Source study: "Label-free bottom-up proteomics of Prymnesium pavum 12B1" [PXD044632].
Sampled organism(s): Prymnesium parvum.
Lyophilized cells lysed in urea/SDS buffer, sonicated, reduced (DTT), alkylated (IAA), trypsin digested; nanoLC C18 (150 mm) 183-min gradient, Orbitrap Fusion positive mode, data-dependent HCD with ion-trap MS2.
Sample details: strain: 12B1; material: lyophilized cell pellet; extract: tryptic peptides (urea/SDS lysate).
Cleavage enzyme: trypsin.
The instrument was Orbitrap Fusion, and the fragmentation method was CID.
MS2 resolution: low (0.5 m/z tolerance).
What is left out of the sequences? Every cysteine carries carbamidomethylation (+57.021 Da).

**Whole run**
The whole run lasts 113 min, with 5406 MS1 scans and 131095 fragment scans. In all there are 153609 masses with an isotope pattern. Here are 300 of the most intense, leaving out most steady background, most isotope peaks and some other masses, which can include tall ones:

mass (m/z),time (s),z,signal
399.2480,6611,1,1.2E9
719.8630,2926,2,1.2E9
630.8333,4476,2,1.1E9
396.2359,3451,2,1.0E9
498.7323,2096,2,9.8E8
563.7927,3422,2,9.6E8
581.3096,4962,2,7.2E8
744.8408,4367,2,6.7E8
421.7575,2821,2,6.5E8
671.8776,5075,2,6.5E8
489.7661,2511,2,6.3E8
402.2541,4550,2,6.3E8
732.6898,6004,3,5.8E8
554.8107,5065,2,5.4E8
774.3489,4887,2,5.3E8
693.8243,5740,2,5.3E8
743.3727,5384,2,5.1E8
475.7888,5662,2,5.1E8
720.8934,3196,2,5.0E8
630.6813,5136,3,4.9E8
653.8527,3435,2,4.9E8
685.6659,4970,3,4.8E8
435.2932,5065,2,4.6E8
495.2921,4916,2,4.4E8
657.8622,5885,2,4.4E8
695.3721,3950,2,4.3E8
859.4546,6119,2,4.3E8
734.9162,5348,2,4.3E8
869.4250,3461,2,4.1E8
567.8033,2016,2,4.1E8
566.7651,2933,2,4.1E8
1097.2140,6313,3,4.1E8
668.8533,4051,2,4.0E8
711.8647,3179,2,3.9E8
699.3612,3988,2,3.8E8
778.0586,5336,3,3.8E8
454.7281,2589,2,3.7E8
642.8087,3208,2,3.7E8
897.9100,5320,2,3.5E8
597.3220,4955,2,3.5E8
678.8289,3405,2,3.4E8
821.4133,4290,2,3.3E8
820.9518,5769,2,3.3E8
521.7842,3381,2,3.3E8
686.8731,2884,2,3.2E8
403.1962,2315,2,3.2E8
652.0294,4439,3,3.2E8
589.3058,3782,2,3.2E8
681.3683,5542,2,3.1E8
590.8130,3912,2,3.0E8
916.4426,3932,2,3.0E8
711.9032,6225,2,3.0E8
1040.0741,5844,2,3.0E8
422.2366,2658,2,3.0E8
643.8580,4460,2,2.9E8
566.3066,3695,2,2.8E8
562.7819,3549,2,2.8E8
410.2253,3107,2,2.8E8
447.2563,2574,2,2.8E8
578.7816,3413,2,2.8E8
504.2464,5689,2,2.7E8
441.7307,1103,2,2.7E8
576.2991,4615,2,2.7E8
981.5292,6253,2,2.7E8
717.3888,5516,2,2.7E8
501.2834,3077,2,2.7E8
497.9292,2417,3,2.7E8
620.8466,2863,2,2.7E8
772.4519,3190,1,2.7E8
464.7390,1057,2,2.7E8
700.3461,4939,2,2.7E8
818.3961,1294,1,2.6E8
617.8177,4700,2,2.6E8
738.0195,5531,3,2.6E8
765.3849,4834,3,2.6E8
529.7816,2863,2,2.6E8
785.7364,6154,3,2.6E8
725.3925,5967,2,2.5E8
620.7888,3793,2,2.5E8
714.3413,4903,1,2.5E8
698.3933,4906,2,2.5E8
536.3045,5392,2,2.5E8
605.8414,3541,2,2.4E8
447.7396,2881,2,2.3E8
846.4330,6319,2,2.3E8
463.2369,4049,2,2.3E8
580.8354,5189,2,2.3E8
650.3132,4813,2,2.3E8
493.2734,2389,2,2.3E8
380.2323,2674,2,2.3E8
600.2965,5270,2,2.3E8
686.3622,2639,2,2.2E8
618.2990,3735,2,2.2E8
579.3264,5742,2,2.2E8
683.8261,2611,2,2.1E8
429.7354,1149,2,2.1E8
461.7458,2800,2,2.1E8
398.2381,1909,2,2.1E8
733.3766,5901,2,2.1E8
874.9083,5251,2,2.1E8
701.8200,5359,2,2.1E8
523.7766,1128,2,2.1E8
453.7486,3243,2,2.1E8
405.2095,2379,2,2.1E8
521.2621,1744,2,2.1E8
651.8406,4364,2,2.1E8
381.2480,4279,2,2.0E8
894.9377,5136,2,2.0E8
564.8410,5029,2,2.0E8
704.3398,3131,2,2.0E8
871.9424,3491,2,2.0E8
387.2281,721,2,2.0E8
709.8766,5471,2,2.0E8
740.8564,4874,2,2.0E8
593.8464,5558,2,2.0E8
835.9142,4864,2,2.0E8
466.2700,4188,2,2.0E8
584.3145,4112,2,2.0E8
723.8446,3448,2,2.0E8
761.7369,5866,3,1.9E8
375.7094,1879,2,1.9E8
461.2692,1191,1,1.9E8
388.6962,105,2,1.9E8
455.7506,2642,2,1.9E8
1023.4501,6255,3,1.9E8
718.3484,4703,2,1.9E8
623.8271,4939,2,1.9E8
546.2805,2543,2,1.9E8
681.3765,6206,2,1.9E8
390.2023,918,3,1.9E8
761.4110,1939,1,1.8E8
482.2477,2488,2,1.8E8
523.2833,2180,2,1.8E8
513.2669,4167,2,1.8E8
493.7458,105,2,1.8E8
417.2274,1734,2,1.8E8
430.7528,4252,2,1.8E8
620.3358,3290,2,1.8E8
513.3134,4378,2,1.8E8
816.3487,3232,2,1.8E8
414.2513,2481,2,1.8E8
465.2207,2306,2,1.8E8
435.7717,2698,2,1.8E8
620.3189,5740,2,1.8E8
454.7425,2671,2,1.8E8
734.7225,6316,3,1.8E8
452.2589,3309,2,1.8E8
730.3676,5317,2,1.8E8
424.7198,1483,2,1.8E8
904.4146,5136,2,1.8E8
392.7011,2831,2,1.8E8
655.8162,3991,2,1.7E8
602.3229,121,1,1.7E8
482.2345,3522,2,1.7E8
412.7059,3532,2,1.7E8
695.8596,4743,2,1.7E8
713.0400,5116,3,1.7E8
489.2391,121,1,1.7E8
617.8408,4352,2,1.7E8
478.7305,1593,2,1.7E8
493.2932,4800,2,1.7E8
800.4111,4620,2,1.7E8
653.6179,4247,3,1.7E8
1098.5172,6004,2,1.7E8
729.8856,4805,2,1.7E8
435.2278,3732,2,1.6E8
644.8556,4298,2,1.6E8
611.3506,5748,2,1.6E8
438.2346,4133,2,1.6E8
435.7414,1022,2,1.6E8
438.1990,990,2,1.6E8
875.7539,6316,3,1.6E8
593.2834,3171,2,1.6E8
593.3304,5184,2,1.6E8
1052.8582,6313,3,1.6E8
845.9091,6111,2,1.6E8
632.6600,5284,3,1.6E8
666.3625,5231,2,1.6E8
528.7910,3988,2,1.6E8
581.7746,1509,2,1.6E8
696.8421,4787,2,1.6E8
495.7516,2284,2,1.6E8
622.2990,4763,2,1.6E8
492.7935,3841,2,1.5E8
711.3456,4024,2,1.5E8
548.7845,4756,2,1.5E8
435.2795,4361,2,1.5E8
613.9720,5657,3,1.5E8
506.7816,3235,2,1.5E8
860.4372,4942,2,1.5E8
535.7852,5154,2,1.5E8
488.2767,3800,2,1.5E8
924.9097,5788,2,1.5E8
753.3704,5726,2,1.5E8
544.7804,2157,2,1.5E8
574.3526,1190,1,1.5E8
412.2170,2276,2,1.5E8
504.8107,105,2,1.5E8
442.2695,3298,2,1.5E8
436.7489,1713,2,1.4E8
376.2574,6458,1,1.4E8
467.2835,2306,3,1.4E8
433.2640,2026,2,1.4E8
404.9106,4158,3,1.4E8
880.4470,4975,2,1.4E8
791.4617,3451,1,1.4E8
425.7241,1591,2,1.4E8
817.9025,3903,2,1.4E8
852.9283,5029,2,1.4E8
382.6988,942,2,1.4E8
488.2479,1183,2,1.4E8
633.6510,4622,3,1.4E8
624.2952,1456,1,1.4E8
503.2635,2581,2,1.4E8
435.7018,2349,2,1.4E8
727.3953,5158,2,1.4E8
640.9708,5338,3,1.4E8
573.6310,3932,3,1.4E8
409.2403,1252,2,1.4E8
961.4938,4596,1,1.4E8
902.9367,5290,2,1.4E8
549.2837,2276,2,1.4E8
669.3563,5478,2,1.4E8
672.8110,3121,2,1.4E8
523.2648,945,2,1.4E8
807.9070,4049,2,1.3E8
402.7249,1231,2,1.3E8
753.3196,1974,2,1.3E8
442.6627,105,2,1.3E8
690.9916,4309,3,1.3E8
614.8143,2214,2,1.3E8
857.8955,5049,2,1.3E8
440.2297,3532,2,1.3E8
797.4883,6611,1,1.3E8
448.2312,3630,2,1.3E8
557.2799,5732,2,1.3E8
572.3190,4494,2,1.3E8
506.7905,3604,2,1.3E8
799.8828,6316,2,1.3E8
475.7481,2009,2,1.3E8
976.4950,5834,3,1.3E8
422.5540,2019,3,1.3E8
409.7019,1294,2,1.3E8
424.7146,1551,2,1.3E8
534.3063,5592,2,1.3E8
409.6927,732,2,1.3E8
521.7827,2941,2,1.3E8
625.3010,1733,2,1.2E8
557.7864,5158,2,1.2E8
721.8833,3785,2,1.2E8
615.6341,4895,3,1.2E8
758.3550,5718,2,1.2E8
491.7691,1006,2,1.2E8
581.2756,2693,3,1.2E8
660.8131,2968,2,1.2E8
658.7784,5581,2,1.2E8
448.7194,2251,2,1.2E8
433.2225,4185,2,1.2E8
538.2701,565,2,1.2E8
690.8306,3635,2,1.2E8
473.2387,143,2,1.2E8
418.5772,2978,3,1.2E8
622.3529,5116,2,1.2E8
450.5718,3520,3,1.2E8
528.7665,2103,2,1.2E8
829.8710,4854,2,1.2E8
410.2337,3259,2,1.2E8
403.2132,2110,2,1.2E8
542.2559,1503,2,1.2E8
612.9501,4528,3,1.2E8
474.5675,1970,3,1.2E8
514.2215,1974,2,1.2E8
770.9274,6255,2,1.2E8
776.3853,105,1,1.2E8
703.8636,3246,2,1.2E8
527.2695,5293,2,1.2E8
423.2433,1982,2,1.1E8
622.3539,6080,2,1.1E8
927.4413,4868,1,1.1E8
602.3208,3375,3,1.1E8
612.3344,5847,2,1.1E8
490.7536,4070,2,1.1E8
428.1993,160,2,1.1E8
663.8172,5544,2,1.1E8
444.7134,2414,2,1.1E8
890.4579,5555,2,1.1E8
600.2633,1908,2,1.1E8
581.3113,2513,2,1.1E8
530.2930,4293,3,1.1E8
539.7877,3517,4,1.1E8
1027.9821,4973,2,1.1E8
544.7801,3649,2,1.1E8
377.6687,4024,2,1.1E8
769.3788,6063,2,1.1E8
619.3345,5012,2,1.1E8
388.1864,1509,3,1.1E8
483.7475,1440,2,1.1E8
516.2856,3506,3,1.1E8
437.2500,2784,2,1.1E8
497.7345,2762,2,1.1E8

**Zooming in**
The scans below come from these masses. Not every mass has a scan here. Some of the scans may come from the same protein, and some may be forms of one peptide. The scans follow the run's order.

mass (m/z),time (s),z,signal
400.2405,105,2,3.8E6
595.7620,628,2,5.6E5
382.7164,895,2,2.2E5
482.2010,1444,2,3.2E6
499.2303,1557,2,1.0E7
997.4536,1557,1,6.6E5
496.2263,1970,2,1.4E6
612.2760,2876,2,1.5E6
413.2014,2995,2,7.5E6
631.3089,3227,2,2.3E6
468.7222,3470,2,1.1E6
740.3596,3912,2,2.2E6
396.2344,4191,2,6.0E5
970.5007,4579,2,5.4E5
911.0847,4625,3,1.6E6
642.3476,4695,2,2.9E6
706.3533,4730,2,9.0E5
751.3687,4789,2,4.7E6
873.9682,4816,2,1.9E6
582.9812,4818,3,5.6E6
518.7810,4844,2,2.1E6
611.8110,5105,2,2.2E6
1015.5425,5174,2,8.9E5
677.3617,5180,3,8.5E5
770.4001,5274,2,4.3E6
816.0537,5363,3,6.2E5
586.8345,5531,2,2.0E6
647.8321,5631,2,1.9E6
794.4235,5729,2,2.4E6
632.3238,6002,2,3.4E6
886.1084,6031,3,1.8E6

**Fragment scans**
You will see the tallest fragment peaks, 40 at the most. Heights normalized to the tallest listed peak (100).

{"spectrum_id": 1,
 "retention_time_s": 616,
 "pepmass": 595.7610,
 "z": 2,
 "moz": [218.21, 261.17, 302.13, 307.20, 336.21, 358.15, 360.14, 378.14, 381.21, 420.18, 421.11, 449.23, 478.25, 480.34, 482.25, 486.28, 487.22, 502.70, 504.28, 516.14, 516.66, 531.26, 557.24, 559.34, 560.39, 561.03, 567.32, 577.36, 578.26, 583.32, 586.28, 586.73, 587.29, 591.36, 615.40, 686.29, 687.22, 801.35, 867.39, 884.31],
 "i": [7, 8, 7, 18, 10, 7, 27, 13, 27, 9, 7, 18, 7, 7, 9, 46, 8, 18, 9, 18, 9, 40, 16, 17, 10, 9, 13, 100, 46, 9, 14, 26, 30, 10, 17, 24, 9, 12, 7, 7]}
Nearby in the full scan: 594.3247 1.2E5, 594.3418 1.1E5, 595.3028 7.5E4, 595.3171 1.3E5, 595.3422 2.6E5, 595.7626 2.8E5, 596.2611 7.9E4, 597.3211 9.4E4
Rank 1: GENGGGQGNLCK
Posterior probability: 99%
Alternatives: n/a
Marked peaks: [(360.14, "y6++"), (586.73, "parent-H2O++"), (516.14, "y4-H2O"), (502.70, "y10++"), (307.20, "y2"), (567.32, "y11++"), (591.36, "y5"), (420.18, "y3"), (583.32, "b7-NH3"), (884.31, "b10"), (867.39, "b10-NH3"), (358.15, "b4")]

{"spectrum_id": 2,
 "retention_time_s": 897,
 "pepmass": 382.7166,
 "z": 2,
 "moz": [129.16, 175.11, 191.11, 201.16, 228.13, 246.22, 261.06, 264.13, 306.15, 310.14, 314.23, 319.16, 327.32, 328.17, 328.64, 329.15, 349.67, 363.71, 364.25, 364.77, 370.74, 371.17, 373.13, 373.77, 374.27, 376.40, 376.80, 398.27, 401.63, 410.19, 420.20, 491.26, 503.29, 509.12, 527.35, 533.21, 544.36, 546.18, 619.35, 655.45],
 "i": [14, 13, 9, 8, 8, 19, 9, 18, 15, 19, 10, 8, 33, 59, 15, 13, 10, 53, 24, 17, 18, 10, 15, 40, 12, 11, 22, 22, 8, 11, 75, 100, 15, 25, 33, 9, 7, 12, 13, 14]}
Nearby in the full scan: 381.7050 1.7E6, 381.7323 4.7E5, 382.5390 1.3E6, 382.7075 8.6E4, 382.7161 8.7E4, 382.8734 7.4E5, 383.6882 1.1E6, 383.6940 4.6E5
Rank 1: FAASLAGK
Posterior probability: 40%
Alternatives: n/a
Marked peaks: [(373.77, "parent-H2O++"), (129.16, "y1-H2O"), (546.18, "y6"), (191.11, "a2"), (201.16, "b2-H2O"), (544.36, "b6-NH3")]

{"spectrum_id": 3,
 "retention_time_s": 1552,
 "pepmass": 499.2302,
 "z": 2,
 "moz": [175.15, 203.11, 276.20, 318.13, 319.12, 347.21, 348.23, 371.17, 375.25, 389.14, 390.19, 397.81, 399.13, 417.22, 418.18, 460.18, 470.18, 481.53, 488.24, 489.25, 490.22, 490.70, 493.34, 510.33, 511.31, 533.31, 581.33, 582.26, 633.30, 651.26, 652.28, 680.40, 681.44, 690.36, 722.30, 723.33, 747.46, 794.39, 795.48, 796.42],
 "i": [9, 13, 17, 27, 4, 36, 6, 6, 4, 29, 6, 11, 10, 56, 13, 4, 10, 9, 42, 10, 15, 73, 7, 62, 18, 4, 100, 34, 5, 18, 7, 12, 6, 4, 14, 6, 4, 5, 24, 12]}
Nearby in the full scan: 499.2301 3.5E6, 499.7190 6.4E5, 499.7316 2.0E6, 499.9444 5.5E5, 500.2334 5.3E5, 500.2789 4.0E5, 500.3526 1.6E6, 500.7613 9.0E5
Rank 1: SDDVAYATR
Posterior probability: 99%
Alternatives: n/a
Marked peaks: [(581.33, "y5"), (510.33, "y4"), (417.22, "b4"), (488.24, "b5"), (347.21, "y3"), (582.26, "y5 13C"), (318.13, "b3"), (795.48, "y7"), (511.31, "y4 13C"), (651.26, "b6"), (276.20, "y2"), (490.22, "parent-H2O++"), (722.30, "b7"), (418.18, "b4 13C"), (203.11, "b2"), (680.40, "y6"), (796.42, "y7 13C"), (470.18, "b5-H2O"), (399.13, "b4-H2O"), (489.25, "b5 13C"), (175.15, "y1 or a2"), (493.34, "y4-NH3"), (652.28, "b6 13C"), (681.44, "y6 13C"), (723.33, "b7 13C"), (633.30, "b6-H2O"), (460.18, "a5")]

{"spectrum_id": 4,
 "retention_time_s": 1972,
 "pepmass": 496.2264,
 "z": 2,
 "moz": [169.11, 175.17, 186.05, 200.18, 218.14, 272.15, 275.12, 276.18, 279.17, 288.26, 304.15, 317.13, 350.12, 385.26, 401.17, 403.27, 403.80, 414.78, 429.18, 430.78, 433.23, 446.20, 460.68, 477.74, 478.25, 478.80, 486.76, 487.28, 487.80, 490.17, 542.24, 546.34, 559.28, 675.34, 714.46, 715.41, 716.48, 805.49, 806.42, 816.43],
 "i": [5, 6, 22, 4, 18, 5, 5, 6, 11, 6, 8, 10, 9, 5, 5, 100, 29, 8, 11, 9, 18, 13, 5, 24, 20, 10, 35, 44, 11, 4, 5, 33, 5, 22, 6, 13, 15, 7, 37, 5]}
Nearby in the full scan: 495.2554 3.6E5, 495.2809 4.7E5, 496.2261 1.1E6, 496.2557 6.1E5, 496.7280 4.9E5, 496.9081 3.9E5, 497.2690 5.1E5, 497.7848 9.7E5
Rank 1: ANMELEER
Posterior probability: 99%
Alternatives: n/a
Marked peaks: [(487.28, "parent-H2O++"), (806.42, "y6"), (546.34, "y4"), (403.80, "y6++"), (186.05, "b2"), (675.34, "y5"), (433.23, "y3"), (446.20, "b4"), (429.18, "b4-NH3"), (317.13, "b3"), (304.15, "y2"), (175.17, "y1"), (542.24, "b5-NH3"), (460.68, "y7++"), (169.11, "b2-NH3"), (559.28, "b5")]

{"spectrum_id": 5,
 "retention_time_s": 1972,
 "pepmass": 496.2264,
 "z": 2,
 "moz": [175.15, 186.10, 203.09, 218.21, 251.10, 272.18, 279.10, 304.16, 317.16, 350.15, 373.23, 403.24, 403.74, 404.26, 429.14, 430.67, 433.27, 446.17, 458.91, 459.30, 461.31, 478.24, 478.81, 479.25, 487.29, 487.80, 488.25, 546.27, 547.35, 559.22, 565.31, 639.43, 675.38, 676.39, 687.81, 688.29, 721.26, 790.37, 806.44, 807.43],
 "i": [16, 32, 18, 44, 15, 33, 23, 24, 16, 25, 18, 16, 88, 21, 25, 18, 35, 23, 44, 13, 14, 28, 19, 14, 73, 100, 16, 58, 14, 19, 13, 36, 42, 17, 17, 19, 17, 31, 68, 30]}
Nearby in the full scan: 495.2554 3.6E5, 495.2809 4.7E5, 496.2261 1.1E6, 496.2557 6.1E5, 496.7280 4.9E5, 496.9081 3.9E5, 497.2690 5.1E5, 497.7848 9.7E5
The same precursor as scan 4 and at about the same time. Recurring here: scan 4's b5, y1, y2, y3, y4, y5, y6 and y6++.
Rank 1: ANMELEER
Posterior probability: 99%
Alternatives: n/a
Marked peaks: [(403.74, "y6++"), (487.29, "parent-H2O++"), (806.44, "y6"), (546.27, "y4"), (675.38, "y5"), (433.27, "y3"), (186.10, "b2"), (807.43, "y6 13C"), (429.14, "b4-NH3"), (304.16, "y2"), (446.17, "b4"), (559.22, "b5"), (688.29, "b6"), (676.39, "y5 13C"), (175.15, "y1"), (317.16, "b3"), (547.35, "y4 13C")]

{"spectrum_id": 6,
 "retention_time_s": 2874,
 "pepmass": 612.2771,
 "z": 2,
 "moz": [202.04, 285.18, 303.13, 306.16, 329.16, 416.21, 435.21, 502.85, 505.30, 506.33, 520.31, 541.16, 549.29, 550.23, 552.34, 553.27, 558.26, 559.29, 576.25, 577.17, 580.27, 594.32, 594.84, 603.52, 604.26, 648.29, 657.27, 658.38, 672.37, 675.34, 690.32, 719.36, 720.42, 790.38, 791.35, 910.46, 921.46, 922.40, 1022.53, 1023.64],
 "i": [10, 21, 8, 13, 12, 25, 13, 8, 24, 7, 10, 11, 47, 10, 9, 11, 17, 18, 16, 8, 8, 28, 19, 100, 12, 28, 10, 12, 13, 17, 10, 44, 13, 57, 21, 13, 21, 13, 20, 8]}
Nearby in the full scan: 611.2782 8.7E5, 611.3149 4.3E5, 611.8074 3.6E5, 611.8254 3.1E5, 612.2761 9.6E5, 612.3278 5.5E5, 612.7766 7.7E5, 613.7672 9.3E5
Rank 1: NSTMAAVNEMR
Posterior probability: 99%
Alternatives: n/a
Marked peaks: [(603.52, "parent-H2O++"), (790.38, "y7"), (549.29, "y4"), (719.36, "y6"), (648.29, "y5"), (416.21, "b4-H2O"), (505.30, "b5"), (921.46, "y8"), (285.18, "b3-H2O"), (791.35, "y7 13C"), (1022.53, "y9"), (559.29, "b6-NH3"), (675.34, "b7"), (558.26, "b6-H2O"), (576.25, "b6"), (720.42, "y6 13C"), (435.21, "y3"), (922.40, "y8 13C"), (306.16, "y2"), (658.38, "b7-NH3"), (202.04, "b2"), (657.27, "b7-H2O"), (550.23, "y4 13C"), (1023.64, "y9 13C"), (303.13, "b3"), (502.85, "y9-H2O++"), (506.33, "b5 13C")]

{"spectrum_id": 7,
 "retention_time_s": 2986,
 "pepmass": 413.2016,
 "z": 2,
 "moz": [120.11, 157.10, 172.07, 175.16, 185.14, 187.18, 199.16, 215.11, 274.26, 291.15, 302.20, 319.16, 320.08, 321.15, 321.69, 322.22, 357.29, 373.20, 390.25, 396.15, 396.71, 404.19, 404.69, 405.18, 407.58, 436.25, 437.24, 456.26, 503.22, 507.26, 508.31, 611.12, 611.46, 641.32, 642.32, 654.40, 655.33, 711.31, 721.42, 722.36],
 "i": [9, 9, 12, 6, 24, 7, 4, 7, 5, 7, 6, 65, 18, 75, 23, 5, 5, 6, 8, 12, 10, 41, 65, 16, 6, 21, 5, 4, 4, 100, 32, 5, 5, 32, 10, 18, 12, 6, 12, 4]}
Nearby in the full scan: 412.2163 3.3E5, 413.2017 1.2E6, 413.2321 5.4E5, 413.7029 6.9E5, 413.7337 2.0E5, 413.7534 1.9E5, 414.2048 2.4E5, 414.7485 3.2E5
Rank 1: NGFANFR
Posterior probability: 99%
Alternatives: n/a
Marked peaks: [(507.26, "y4"), (404.69, "parent-H2O++"), (319.16, "b3"), (508.31, "y4 13C"), (436.25, "y3"), (654.40, "y5"), (172.07, "b2"), (157.10, "y1-H2O"), (120.11, "immonium F"), (390.25, "b4"), (291.15, "a3"), (373.20, "b4-NH3"), (711.31, "y6"), (302.20, "b3-NH3"), (175.16, "y1"), (322.22, "y2"), (437.24, "y3 13C")]

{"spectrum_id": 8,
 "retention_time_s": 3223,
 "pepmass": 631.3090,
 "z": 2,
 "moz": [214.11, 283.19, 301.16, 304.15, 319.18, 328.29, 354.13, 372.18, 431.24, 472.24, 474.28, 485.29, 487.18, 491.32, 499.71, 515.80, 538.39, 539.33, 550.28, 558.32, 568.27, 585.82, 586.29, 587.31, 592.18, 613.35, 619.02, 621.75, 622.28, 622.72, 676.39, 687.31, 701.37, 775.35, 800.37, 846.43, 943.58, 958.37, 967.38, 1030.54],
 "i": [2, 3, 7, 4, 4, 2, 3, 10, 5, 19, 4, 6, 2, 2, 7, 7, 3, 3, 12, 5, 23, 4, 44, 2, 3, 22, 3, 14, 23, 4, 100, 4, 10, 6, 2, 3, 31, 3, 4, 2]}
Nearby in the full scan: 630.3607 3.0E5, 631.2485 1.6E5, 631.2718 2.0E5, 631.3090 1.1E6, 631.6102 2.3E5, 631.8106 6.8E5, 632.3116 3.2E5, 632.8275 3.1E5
Rank 1: SGSSPAVPFGAER
Posterior probability: 99%
Alternatives: n/a
Marked peaks: [(676.39, "y6"), (586.29, "b7"), (943.58, "y9"), (622.28, "parent-H2O++"), (568.27, "b7-H2O"), (472.24, "y9++"), (550.28, "y11-H2O++"), (515.80, "y10++"), (301.16, "b4-H2O"), (775.35, "y7"), (558.32, "a7"), (319.18, "b4"), (304.15, "y2"), (958.37, "b11"), (846.43, "y8"), (587.31, "b7 13C"), (214.11, "b3-H2O"), (1030.54, "y10"), (487.18, "b6")]

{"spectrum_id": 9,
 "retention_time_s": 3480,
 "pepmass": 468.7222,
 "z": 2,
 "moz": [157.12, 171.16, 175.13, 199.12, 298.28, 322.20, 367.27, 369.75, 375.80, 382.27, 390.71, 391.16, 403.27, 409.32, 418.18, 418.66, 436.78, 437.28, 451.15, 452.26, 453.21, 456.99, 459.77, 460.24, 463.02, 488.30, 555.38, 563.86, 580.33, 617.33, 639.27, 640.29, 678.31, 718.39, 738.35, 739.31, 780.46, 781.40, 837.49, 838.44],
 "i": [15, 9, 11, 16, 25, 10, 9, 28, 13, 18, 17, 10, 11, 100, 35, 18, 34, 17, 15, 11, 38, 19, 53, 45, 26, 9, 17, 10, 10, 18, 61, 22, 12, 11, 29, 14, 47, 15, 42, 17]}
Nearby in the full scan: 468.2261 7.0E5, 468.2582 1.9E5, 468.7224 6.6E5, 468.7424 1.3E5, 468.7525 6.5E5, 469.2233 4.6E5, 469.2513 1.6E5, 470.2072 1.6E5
Rank 1: TPVWMM[+15.9949]R
Posterior probability: 90%
Alternatives: TPVWM[+15.9949]MR 10%
Marked peaks for the first candidate: [(639.27, "y4"), (459.77, "parent-H2O++"), (453.21, "y3"), (418.18, "y6++"), (738.35, "y5"), (369.75, "y5++"), (298.28, "b3"), (640.29, "y4 13C"), (199.12, "b2"), (157.12, "y1-H2O"), (739.31, "y5 13C"), (175.13, "y1"), (322.20, "y2"), (171.16, "a2")]

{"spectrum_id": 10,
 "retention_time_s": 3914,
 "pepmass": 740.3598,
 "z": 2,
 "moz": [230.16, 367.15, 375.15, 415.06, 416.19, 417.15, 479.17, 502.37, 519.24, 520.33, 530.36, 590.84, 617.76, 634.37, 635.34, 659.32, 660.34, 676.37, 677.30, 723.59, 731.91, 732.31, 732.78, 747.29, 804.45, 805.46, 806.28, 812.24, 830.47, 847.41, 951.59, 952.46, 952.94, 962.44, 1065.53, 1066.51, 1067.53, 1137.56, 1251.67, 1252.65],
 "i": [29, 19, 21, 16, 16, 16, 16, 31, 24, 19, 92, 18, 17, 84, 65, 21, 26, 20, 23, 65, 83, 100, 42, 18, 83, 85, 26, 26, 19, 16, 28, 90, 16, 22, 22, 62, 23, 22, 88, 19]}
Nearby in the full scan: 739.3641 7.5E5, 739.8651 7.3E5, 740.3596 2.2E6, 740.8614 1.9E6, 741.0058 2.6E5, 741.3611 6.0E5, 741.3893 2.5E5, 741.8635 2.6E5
Rank 1: TQNANFGIDSSGIR
Posterior probability: 99%
Alternatives: n/a
Marked peaks: [(732.31, "parent-NH3++"), (634.37, "y6"), (804.45, "y8"), (230.16, "b2"), (951.59, "y9"), (519.24, "y5"), (1065.53, "y10"), (659.32, "b6-NH3"), (676.37, "b6"), (747.29, "y7")]

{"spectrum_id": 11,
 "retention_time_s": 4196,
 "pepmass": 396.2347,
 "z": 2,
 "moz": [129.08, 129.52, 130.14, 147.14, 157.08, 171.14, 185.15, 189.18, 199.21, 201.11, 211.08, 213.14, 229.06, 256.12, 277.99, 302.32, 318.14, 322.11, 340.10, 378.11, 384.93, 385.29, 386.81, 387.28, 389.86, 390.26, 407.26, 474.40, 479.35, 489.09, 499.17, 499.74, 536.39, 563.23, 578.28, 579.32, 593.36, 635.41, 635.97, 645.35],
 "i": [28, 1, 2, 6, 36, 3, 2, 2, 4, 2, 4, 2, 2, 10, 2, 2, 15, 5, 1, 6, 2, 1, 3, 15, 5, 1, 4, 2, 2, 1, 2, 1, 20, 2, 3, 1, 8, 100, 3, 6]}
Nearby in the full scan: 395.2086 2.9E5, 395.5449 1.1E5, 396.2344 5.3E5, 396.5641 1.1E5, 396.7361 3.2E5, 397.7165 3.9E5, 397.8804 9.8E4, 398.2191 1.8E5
Rank 1: GVVEFLK
Posterior probability: 70%
Alternatives: n/a
Marked peaks: [(635.41, "y5"), (157.08, "b2"), (129.08, "a2 or y1-H2O"), (536.39, "y4"), (387.28, "parent-H2O++"), (318.14, "y5++"), (256.12, "b3"), (645.35, "b6"), (147.14, "y1"), (407.26, "y3")]

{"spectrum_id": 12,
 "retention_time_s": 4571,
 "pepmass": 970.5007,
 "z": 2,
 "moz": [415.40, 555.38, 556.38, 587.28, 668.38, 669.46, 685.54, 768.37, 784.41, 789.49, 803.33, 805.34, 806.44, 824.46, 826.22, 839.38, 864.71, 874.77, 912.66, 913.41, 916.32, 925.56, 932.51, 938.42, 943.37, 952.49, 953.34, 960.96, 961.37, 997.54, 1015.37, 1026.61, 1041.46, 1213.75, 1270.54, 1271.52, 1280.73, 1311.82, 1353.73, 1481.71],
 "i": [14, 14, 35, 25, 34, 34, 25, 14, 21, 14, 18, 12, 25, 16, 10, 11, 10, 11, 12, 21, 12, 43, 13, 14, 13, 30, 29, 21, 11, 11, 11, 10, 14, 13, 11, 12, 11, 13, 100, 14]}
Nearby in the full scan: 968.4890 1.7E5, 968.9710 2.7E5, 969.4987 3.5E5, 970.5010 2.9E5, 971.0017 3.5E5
Rank 1: VIVFQPETTPPAEGETPK
Posterior probability: 90%
Alternatives: n/a
Marked peaks: [(1353.73, "y13"), (925.56, "y9"), (668.38, "y13-H2O++"), (587.28, "b5"), (1481.71, "y14"), (1015.37, "b9"), (1280.73, "b12"), (961.37, "parent-H2O++"), (997.54, "b9-H2O"), (864.71, "y16++"), (1026.61, "y10")]

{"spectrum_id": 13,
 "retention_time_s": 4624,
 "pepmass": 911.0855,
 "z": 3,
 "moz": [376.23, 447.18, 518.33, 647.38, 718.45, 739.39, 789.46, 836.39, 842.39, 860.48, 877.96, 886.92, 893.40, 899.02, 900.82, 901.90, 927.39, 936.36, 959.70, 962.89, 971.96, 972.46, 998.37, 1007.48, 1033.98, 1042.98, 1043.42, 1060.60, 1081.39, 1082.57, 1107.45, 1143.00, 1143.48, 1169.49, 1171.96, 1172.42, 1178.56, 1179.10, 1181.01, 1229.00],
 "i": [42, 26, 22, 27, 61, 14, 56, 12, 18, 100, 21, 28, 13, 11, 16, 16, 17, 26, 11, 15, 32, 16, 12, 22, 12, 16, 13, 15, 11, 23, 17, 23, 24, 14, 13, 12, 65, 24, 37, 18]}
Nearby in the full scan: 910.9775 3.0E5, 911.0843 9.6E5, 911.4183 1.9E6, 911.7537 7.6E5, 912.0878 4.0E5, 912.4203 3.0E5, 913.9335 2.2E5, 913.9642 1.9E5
Rank 1: AEVAPLEDRDDEDSETVAAAEAATQK
Posterior probability: 90%
Alternatives: n/a
Marked peaks: [(860.48, "y9"), (1178.56, "b23++"), (718.45, "y7"), (789.46, "y8"), (376.23, "y3"), (1181.01, "y22++"), (971.96, "b18++"), (886.92, "b16++"), (647.38, "y6"), (447.18, "y4"), (936.36, "b17++"), (1143.48, "b22++"), (1007.48, "b19++"), (518.33, "y5"), (877.96, "b16-H2O++"), (1229.00, "b24++"), (842.39, "y9-H2O"), (1107.45, "b21++"), (927.39, "b17-H2O++"), (1042.98, "b20++"), (1060.60, "y11"), (1033.98, "b20-H2O++"), (836.39, "b15++"), (959.70, "y10")]

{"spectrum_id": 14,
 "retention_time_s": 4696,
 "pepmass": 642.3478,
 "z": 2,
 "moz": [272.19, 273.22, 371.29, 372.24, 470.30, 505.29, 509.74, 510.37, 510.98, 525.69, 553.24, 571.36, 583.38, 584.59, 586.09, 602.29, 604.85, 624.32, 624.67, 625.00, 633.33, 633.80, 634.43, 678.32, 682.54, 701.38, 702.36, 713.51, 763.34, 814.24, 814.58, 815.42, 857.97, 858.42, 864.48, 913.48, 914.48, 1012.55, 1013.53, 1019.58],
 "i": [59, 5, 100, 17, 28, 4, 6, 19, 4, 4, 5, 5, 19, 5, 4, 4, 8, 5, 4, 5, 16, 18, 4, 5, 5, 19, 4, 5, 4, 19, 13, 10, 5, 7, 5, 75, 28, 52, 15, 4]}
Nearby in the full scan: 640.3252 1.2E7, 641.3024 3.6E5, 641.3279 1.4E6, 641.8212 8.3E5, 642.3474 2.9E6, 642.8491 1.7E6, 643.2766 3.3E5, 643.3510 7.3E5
Rank 1: [+42.0106]-AGSSQEVIVVPR
Posterior probability: 99%
Alternatives: n/a
Marked peaks: [(371.29, "y3"), (913.48, "b9"), (272.19, "y2"), (1012.55, "b10"), (470.30, "y4"), (914.48, "b9 13C"), (701.38, "b7"), (583.38, "y5"), (372.24, "y3 13C"), (633.33, "parent-H2O++"), (1013.53, "b10 13C"), (814.58, "b8"), (682.54, "y6"), (602.29, "b6"), (702.36, "b7 13C"), (586.09, "y11++")]

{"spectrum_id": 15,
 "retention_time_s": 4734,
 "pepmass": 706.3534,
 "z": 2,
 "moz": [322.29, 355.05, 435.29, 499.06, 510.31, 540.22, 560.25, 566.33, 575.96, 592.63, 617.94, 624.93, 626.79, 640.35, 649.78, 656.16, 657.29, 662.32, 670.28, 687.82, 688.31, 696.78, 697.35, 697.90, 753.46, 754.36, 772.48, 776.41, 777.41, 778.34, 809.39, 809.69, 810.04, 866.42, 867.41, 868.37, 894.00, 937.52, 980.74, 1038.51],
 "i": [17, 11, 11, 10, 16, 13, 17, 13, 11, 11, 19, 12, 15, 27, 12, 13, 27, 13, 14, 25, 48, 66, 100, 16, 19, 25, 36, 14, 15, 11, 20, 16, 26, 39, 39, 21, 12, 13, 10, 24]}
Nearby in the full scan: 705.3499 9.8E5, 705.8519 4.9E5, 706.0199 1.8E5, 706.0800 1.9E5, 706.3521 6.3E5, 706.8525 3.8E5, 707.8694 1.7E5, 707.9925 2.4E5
Rank 1: no confident match

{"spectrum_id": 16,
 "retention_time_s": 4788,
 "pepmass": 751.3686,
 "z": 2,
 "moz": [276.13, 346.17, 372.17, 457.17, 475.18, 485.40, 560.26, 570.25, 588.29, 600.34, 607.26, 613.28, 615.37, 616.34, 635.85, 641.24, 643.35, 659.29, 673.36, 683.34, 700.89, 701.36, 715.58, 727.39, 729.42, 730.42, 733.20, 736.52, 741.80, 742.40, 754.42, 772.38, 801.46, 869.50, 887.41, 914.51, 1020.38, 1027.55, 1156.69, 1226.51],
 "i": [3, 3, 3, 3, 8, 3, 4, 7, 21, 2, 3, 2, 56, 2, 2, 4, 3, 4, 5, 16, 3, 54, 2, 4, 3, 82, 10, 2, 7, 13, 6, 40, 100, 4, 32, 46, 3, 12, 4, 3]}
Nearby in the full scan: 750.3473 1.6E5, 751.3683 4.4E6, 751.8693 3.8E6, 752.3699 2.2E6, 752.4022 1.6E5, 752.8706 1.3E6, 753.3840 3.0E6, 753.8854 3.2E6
Rank 1: TDEELLADPELTR
Posterior probability: 99%
Alternatives: n/a
Marked peaks: [(801.46, "y7"), (730.42, "y6"), (615.37, "y5"), (701.36, "b6"), (914.51, "y8"), (772.38, "b7"), (887.41, "b8"), (588.29, "b5"), (683.34, "b6-H2O"), (742.40, "parent-H2O++"), (1027.55, "y9"), (475.18, "b4"), (570.25, "b5-H2O"), (754.42, "b7-H2O"), (673.36, "a6"), (560.26, "a5"), (869.50, "b8-H2O"), (1156.69, "y10"), (700.89, "y12++"), (346.17, "b3"), (457.17, "b4-H2O"), (643.35, "y11++"), (276.13, "y2"), (1226.51, "b11"), (372.17, "y3-NH3"), (616.34, "y5 13C")]

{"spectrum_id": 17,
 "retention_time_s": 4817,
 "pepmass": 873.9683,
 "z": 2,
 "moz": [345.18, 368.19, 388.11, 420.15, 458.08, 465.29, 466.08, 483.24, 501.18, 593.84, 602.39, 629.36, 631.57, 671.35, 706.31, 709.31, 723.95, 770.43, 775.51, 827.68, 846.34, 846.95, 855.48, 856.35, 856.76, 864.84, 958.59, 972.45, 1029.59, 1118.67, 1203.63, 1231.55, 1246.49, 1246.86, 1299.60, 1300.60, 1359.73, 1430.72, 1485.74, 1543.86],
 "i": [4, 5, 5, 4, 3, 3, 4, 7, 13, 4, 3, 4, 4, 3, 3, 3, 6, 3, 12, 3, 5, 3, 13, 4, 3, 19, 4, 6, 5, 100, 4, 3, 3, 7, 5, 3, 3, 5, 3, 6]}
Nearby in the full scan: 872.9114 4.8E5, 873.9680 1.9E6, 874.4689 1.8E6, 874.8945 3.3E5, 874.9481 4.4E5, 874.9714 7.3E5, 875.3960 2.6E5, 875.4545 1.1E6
Rank 1: GGADSLKPFVGSTAAALGK
Posterior probability: 99%
Alternatives: n/a
Marked peaks: [(1118.67, "y12"), (864.84, "parent-H2O++"), (501.18, "b6"), (855.48, "b9-H2O"), (775.51, "y9"), (1246.86, "y13"), (483.24, "b6-H2O"), (723.95, "y15++"), (972.45, "b10"), (1430.72, "b16"), (1029.59, "b11"), (631.57, "y7"), (629.36, "b7"), (709.31, "b8-NH3")]

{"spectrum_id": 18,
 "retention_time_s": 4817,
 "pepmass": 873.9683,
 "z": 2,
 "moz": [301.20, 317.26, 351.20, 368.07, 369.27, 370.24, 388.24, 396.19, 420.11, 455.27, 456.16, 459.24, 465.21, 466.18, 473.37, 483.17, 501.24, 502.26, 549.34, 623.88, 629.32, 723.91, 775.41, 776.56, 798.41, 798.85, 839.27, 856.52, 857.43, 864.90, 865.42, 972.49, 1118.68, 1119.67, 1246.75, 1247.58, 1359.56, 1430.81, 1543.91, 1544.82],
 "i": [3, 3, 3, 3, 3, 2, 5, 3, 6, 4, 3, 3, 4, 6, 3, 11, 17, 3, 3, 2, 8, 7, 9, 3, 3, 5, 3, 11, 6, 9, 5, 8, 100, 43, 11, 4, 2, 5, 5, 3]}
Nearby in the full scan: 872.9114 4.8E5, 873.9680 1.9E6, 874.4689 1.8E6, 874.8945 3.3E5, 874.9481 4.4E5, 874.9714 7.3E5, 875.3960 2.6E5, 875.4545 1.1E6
The same precursor as scan 17 and at about the same time. Shared peaks include that scan's b6, b7, b10, b16, y9, y12, y13 and y15++.
Rank 1: GGADSLKPFVGSTAAALGK
Posterior probability: 99%
Alternatives: n/a
Marked peaks: [(1118.68, "y12"), (1119.67, "y12 13C"), (501.24, "b6"), (1246.75, "y13"), (483.17, "b6-H2O"), (856.52, "y10-H2O or b9-NH3"), (775.41, "y9"), (864.90, "parent-H2O++"), (972.49, "b10"), (629.32, "b7"), (723.91, "y15++"), (1430.81, "b16"), (1247.58, "y13 13C"), (473.37, "a6"), (301.20, "b4"), (459.24, "y5"), (317.26, "y3"), (776.56, "y9 13C"), (502.26, "b6 13C"), (623.88, "y13++")]

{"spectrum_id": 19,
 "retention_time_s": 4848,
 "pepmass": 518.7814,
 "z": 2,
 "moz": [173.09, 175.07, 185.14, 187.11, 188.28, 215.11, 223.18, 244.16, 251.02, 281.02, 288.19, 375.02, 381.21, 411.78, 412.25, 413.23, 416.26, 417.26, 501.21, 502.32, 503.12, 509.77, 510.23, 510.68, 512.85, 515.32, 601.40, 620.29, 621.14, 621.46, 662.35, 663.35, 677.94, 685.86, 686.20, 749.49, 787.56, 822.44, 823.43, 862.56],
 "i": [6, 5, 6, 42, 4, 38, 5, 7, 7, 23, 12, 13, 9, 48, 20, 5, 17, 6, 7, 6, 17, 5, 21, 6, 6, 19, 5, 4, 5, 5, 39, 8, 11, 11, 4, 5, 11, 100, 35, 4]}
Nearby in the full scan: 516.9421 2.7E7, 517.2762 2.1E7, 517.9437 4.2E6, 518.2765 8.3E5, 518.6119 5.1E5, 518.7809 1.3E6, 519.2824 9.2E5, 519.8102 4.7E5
Rank 1: TLCFVQLR
Posterior probability: 99%
Alternatives: n/a
Marked peaks: [(822.44, "y6"), (411.78, "y6++"), (187.11, "a2"), (662.35, "y5"), (215.11, "b2"), (823.43, "y6 13C"), (515.32, "y4"), (416.26, "y3"), (375.02, "b3"), (288.19, "y2"), (663.35, "y5 13C"), (417.26, "y3 13C"), (509.77, "parent-H2O++"), (175.07, "y1"), (749.49, "b6"), (862.56, "b7")]

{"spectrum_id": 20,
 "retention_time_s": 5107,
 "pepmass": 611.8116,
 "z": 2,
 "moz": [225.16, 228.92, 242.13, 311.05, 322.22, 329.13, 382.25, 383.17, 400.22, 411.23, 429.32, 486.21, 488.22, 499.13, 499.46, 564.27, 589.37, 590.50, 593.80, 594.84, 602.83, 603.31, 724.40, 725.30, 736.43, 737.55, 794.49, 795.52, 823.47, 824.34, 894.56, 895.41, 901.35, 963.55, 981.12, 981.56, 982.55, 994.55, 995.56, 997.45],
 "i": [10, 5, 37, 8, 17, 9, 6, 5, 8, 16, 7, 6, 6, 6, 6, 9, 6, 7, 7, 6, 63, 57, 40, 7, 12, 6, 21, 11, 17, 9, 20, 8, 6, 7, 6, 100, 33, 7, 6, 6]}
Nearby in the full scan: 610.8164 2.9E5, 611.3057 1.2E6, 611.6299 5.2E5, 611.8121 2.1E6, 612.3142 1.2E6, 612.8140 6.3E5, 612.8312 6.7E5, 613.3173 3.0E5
Rank 1: LQSAVCELFR
Posterior probability: 99%
Alternatives: n/a
Marked peaks: [(981.56, "y8"), (602.83, "parent-H2O++"), (724.40, "y5"), (242.13, "b2"), (982.55, "y8 13C"), (894.56, "y7"), (322.22, "y2"), (823.47, "y6"), (225.16, "b2-NH3"), (329.13, "b3"), (824.34, "y6 13C"), (564.27, "y4"), (895.41, "y7 13C"), (400.22, "b4"), (725.30, "y5 13C"), (963.55, "y8-H2O"), (901.35, "b8"), (499.46, "b5"), (382.25, "b4-H2O")]

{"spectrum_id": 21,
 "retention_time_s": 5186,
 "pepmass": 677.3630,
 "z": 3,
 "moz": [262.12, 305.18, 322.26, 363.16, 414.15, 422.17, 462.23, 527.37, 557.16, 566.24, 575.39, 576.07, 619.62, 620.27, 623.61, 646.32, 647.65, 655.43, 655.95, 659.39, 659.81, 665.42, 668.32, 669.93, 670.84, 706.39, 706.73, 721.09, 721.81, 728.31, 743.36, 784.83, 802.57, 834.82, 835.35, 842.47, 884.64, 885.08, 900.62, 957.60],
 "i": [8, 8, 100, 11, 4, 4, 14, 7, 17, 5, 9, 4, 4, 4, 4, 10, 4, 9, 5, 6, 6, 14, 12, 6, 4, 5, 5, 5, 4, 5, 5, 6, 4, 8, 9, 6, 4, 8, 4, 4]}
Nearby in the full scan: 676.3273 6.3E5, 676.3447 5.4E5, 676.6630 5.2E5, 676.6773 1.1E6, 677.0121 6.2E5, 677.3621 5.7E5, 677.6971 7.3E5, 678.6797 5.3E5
Rank 1: GVSGIIGAASSGPTASAAIVTSR
Posterior probability: 90%
Alternatives: n/a
Marked peaks: [(462.23, "y4"), (363.16, "y3"), (646.32, "y6"), (575.39, "y5"), (655.43, "b8"), (834.82, "b20++"), (262.12, "y2"), (527.37, "b6"), (784.83, "b19++"), (743.36, "y17-H2O++"), (728.31, "b18++"), (957.60, "b12"), (414.15, "b5")]

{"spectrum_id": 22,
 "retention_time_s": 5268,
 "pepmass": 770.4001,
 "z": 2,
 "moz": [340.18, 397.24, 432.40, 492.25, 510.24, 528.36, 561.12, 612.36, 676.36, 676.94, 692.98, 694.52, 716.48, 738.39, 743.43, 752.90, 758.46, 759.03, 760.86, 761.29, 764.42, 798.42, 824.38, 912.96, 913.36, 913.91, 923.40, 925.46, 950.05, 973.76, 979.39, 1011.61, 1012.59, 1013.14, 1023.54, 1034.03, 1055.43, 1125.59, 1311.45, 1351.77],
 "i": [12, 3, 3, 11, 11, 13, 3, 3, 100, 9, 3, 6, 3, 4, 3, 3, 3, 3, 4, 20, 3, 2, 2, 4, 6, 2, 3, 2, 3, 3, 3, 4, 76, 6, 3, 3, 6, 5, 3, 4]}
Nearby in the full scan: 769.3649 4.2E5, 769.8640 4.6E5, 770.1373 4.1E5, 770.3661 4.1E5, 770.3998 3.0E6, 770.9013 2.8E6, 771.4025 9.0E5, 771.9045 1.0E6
Rank 1: STPELPLQLEDAAR
Posterior probability: 90%
Alternatives: n/a
Marked peaks: [(676.36, "y12++"), (1012.59, "y9"), (761.29, "parent-H2O++"), (528.36, "b5"), (510.24, "b5-H2O"), (1125.59, "y10"), (738.39, "b7"), (1351.77, "y12"), (432.40, "y4"), (397.24, "b4-H2O"), (561.12, "y5")]

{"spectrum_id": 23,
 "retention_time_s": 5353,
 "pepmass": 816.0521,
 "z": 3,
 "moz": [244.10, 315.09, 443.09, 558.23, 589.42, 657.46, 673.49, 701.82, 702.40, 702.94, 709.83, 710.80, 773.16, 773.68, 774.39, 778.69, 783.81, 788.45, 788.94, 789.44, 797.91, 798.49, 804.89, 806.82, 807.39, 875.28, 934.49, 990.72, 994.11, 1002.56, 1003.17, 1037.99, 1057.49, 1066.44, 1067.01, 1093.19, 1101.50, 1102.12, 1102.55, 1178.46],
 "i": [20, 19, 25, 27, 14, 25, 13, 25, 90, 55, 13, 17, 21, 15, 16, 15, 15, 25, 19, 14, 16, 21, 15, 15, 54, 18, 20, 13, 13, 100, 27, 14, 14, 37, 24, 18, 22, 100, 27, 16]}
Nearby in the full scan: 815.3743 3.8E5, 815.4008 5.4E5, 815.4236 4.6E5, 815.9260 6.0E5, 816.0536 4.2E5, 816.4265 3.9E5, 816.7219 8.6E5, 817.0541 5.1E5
Rank 1: DQAGAPISGVDKDAMDSMVSQVPK
Posterior probability: 90%
Alternatives: n/a
Marked peaks: [(1002.56, "y19++"), (1102.12, "y22++ or b22++"), (1066.44, "y21++"), (558.23, "y5"), (657.46, "y6"), (788.45, "y7"), (443.09, "b5"), (244.10, "y2 or b2"), (315.09, "b3"), (875.28, "y8"), (1093.19, "b22-H2O++ or y22-H2O++"), (1037.99, "y20++"), (1057.49, "y21-H2O++")]

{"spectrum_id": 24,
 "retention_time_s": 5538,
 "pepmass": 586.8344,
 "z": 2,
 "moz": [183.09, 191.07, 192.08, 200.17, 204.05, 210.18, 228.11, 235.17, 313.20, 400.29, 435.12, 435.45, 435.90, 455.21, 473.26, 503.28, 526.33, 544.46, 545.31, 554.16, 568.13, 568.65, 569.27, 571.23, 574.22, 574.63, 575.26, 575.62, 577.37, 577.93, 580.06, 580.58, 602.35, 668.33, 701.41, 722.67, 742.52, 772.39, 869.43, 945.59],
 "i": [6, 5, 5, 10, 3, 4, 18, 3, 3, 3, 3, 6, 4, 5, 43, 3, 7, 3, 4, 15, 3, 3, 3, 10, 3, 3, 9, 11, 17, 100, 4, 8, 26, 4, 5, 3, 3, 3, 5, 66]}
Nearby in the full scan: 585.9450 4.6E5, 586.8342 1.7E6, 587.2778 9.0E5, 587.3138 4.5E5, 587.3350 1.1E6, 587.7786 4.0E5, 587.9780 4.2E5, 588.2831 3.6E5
Rank 1: QVPFVGEVLGK
Posterior probability: 99%
Alternatives: n/a
Marked peaks: [(577.93, "parent-H2O++"), (945.59, "y9"), (473.26, "y9++"), (602.35, "y6"), (228.11, "b2"), (554.16, "b5-NH3"), (571.23, "b5"), (200.17, "a2"), (455.21, "b4-NH3"), (701.41, "y7"), (210.18, "b2-H2O"), (545.31, "y5"), (204.05, "y2")]

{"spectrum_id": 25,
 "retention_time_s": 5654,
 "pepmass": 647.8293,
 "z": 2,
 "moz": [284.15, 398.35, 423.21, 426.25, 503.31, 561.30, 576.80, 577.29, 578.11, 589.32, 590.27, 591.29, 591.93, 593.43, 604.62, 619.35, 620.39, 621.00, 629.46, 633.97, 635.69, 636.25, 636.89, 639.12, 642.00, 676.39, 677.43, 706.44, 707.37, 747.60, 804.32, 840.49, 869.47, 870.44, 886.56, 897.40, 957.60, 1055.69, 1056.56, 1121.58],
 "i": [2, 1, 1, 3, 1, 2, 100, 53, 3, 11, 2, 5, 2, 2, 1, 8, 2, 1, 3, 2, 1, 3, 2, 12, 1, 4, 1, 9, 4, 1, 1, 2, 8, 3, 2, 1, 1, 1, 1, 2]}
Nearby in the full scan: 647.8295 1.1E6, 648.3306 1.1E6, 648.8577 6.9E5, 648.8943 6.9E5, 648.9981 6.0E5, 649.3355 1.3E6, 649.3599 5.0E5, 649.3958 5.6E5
Rank 1: AAPWYSPLAYR
Posterior probability: 99%
Alternatives: n/a
Marked peaks: [(576.80, "y9++"), (639.12, "parent-H2O++"), (589.32, "b5"), (706.44, "y6"), (869.47, "y7"), (619.35, "y5"), (676.39, "b6"), (707.37, "y6 13C"), (426.25, "b4"), (870.44, "y7 13C"), (620.39, "y5 13C"), (590.27, "b5 13C"), (677.43, "b6 13C")]

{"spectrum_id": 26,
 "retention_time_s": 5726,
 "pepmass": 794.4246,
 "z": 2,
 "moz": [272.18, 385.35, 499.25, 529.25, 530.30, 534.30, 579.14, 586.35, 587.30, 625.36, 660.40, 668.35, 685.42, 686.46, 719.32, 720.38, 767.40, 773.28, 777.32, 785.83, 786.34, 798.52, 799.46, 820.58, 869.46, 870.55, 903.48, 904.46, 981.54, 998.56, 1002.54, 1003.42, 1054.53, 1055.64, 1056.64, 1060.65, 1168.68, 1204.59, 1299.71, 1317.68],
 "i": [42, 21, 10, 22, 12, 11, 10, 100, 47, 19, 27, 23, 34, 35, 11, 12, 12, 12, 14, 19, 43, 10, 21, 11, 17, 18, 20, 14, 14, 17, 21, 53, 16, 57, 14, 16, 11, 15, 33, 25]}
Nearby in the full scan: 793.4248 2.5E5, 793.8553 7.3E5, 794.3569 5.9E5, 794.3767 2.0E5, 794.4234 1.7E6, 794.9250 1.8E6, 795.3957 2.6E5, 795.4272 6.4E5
Rank 1: FSDALGQALVGGSIPR
Posterior probability: 99%
Alternatives: n/a
Marked peaks: [(586.35, "y6"), (587.30, "y6 13C"), (786.34, "parent-NH3++"), (272.18, "y2"), (685.42, "y7"), (1299.71, "b14-NH3"), (668.35, "y7-NH3 or y14-H2O++"), (529.25, "y5"), (1002.54, "b10"), (385.35, "y3"), (903.48, "b9"), (869.46, "y9"), (1054.53, "y11"), (904.46, "b9 13C"), (773.28, "b8-NH3"), (719.32, "b7"), (534.30, "b5"), (798.52, "y8"), (499.25, "y10++")]

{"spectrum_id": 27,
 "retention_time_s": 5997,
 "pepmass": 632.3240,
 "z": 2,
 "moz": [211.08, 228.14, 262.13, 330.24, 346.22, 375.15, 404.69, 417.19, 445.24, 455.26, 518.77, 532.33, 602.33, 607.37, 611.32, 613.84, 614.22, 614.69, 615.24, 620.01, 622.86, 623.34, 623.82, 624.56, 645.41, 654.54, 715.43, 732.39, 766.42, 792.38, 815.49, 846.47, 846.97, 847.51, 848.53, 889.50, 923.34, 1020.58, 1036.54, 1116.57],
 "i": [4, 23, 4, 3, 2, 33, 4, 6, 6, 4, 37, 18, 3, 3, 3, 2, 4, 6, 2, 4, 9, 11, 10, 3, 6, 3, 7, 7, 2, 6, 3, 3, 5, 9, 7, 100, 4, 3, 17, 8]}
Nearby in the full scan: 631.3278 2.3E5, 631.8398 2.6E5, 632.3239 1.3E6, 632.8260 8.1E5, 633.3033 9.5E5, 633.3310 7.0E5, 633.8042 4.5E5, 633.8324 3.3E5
Rank 1: LNFPFIDANGR
Posterior probability: 99%
Alternatives: n/a
Marked peaks: [(889.50, "y8"), (518.77, "y9++"), (375.15, "b3"), (228.14, "b2"), (532.33, "y5"), (1036.54, "y9"), (623.34, "parent-H2O++"), (847.51, "b7"), (715.43, "b6-NH3"), (732.39, "b6"), (792.38, "y7"), (645.41, "y6"), (445.24, "y8++"), (417.19, "y4"), (211.08, "b2-NH3"), (455.26, "b4-NH3"), (602.33, "b5-NH3"), (346.22, "y3")]

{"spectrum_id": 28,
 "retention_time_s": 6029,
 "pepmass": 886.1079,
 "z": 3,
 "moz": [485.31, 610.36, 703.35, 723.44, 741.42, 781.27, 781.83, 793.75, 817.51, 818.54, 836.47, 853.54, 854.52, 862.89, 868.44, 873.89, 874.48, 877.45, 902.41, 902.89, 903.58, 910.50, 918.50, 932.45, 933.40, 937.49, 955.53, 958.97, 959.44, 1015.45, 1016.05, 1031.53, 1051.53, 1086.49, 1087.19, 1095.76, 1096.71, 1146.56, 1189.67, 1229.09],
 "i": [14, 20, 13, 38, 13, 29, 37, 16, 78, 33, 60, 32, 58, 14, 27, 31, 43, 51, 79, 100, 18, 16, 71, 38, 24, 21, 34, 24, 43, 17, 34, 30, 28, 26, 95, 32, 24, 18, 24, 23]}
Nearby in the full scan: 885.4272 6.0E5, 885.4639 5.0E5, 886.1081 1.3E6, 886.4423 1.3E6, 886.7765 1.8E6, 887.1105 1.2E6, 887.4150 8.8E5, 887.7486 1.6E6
Rank 1: SLGNIAALLGGKPSCADVNDADADALK
Posterior probability: 90%
Alternatives: n/a
Marked peaks: [(902.89, "y18++"), (836.47, "b9-NH3 or y16-H2O++"), (959.44, "y19++"), (932.45, "y9"), (723.44, "b8-NH3"), (781.83, "y15++"), (853.54, "b9"), (1095.76, "b12"), (873.89, "y17++"), (1031.53, "y10"), (1086.49, "y22++"), (1096.71, "b12 13C"), (933.40, "y9 13C"), (1229.09, "y25++"), (610.36, "b7-NH3"), (1146.56, "y11"), (1015.45, "y20++"), (910.50, "b10"), (862.89, "b18++"), (485.31, "b5"), (703.35, "y7")]

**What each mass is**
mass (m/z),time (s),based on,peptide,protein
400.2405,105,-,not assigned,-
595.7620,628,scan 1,GENGGGQGNLCK,SSD domain-containing protein (A0AB34J942)
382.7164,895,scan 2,FAASLAGK (only a guess),"Uncharacterized protein (A0AB34K156), if the peptide is right"
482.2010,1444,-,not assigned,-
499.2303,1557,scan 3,SDDVAYATR,Uroporphyrinogen decarboxylase (A0AB34K2Q5)
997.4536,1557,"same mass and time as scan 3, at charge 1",SDDVAYATR,Uroporphyrinogen decarboxylase (A0AB34K2Q5)
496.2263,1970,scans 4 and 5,ANMELEER,G-protein coupled receptors family 3 profile domain-containing protein (A0AB34JVB2)
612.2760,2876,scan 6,NSTMAAVNEMR,G-protein coupled receptors family 3 profile domain-containing protein (A0AB34JVB2)
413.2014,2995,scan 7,NGFANFR,Uroporphyrinogen decarboxylase (A0AB34K2Q5)
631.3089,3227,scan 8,SGSSPAVPFGAER,SSD domain-containing protein (A0AB34J942)
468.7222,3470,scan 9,TPVWMM[+15.9949]R (site uncertain),Uroporphyrinogen decarboxylase (A0AB34K2Q5)
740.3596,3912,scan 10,TQNANFGIDSSGIR,G-protein coupled receptors family 3 profile domain-containing protein (A0AB34JVB2)
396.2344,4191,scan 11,GVVEFLK (uncertain),"Lon N-terminal domain-containing protein (A0AB34KEL4), if the peptide is right"
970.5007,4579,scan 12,VIVFQPETTPPAEGETPK,Pantothenate kinase (A0AB34JT37)
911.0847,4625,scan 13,AEVAPLEDRDDEDSETVAAAEAATQK,Lon N-terminal domain-containing protein (A0AB34KEL4)
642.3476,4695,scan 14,[+42.0106]-AGSSQEVIVVPR,UBC core domain-containing protein (A0AB34K5R4)
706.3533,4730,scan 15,not assigned,-
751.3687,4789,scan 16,TDEELLADPELTR,aspartate--tRNA ligase (A0AB34K1K9)
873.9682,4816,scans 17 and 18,GGADSLKPFVGSTAAALGK,Chalcone isomerase domain-containing protein (A0AB34ICK5)
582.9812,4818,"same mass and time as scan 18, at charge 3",GGADSLKPFVGSTAAALGK,Chalcone isomerase domain-containing protein (A0AB34ICK5)
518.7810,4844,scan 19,TLCFVQLR,aspartate--tRNA ligase (A0AB34K1K9)
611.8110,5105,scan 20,LQSAVCELFR,aspartate--tRNA ligase (A0AB34K1K9)
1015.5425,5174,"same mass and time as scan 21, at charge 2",GVSGIIGAASSGPTASAAIVTSR,G-protein coupled receptors family 3 profile domain-containing protein (A0AB34JVB2)
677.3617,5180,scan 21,GVSGIIGAASSGPTASAAIVTSR,G-protein coupled receptors family 3 profile domain-containing protein (A0AB34JVB2)
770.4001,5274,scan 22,STPELPLQLEDAAR,aspartate--tRNA ligase (A0AB34K1K9)
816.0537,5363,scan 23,DQAGAPISGVDKDAMDSMVSQVPK,G-protein coupled receptors family 3 profile domain-containing protein (A0AB34JVB2)
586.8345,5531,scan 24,QVPFVGEVLGK,Uroporphyrinogen decarboxylase (A0AB34K2Q5)
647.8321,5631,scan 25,AAPWYSPLAYR,SSD domain-containing protein (A0AB34J942)
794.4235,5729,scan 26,FSDALGQALVGGSIPR,Chalcone isomerase domain-containing protein (A0AB34ICK5)
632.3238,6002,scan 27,LNFPFIDANGR,UBC core domain-containing protein (A0AB34K5R4)
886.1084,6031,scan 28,SLGNIAALLGGKPSCADVNDADADALK,SSD domain-containing protein (A0AB34J942)

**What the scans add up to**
- Scans 1, 8, 25 and 28: 4 peptides of SSD domain-containing protein (AB1Y20_002357, A0AB34J942). These scans cover residues 109-120, 250-276, 724-734 and 802-814 of its 1118 residues.
- Scans 3, 7, 9 and 24: 4 peptides of Uroporphyrinogen decarboxylase (AB1Y20_009856, A0AB34K2Q5). These scans cover residues 50-58, 74-80, 175-185 and 220-226 of its 415 residues.
- Scans 4, 5, 6, 10, 21 and 23: 5 peptides of G-protein coupled receptors family 3 profile domain-containing protein (AB1Y20_019738, A0AB34JVB2). These scans cover residues 26-39, 98-120, 274-281, 783-793 and 912-935 of its 944 residues.
- Scans 14 and 27: 2 peptides of UBC core domain-containing protein (AB1Y20_000591, A0AB34K5R4). These scans cover residues 2-13 and 88-98 of its 143 residues.
- Scans 16, 19, 20 and 22: 4 peptides of aspartate--tRNA ligase (AB1Y20_009852, A0AB34K1K9). These scans cover residues 109-116, 180-206 and 231-240 of its 563 residues.
- Scans 17, 18 and 26: 2 peptides of Chalcone isomerase domain-containing protein (AB1Y20_016886, A0AB34ICK5). These scans cover residues 81-99 and 149-164 of its 226 residues.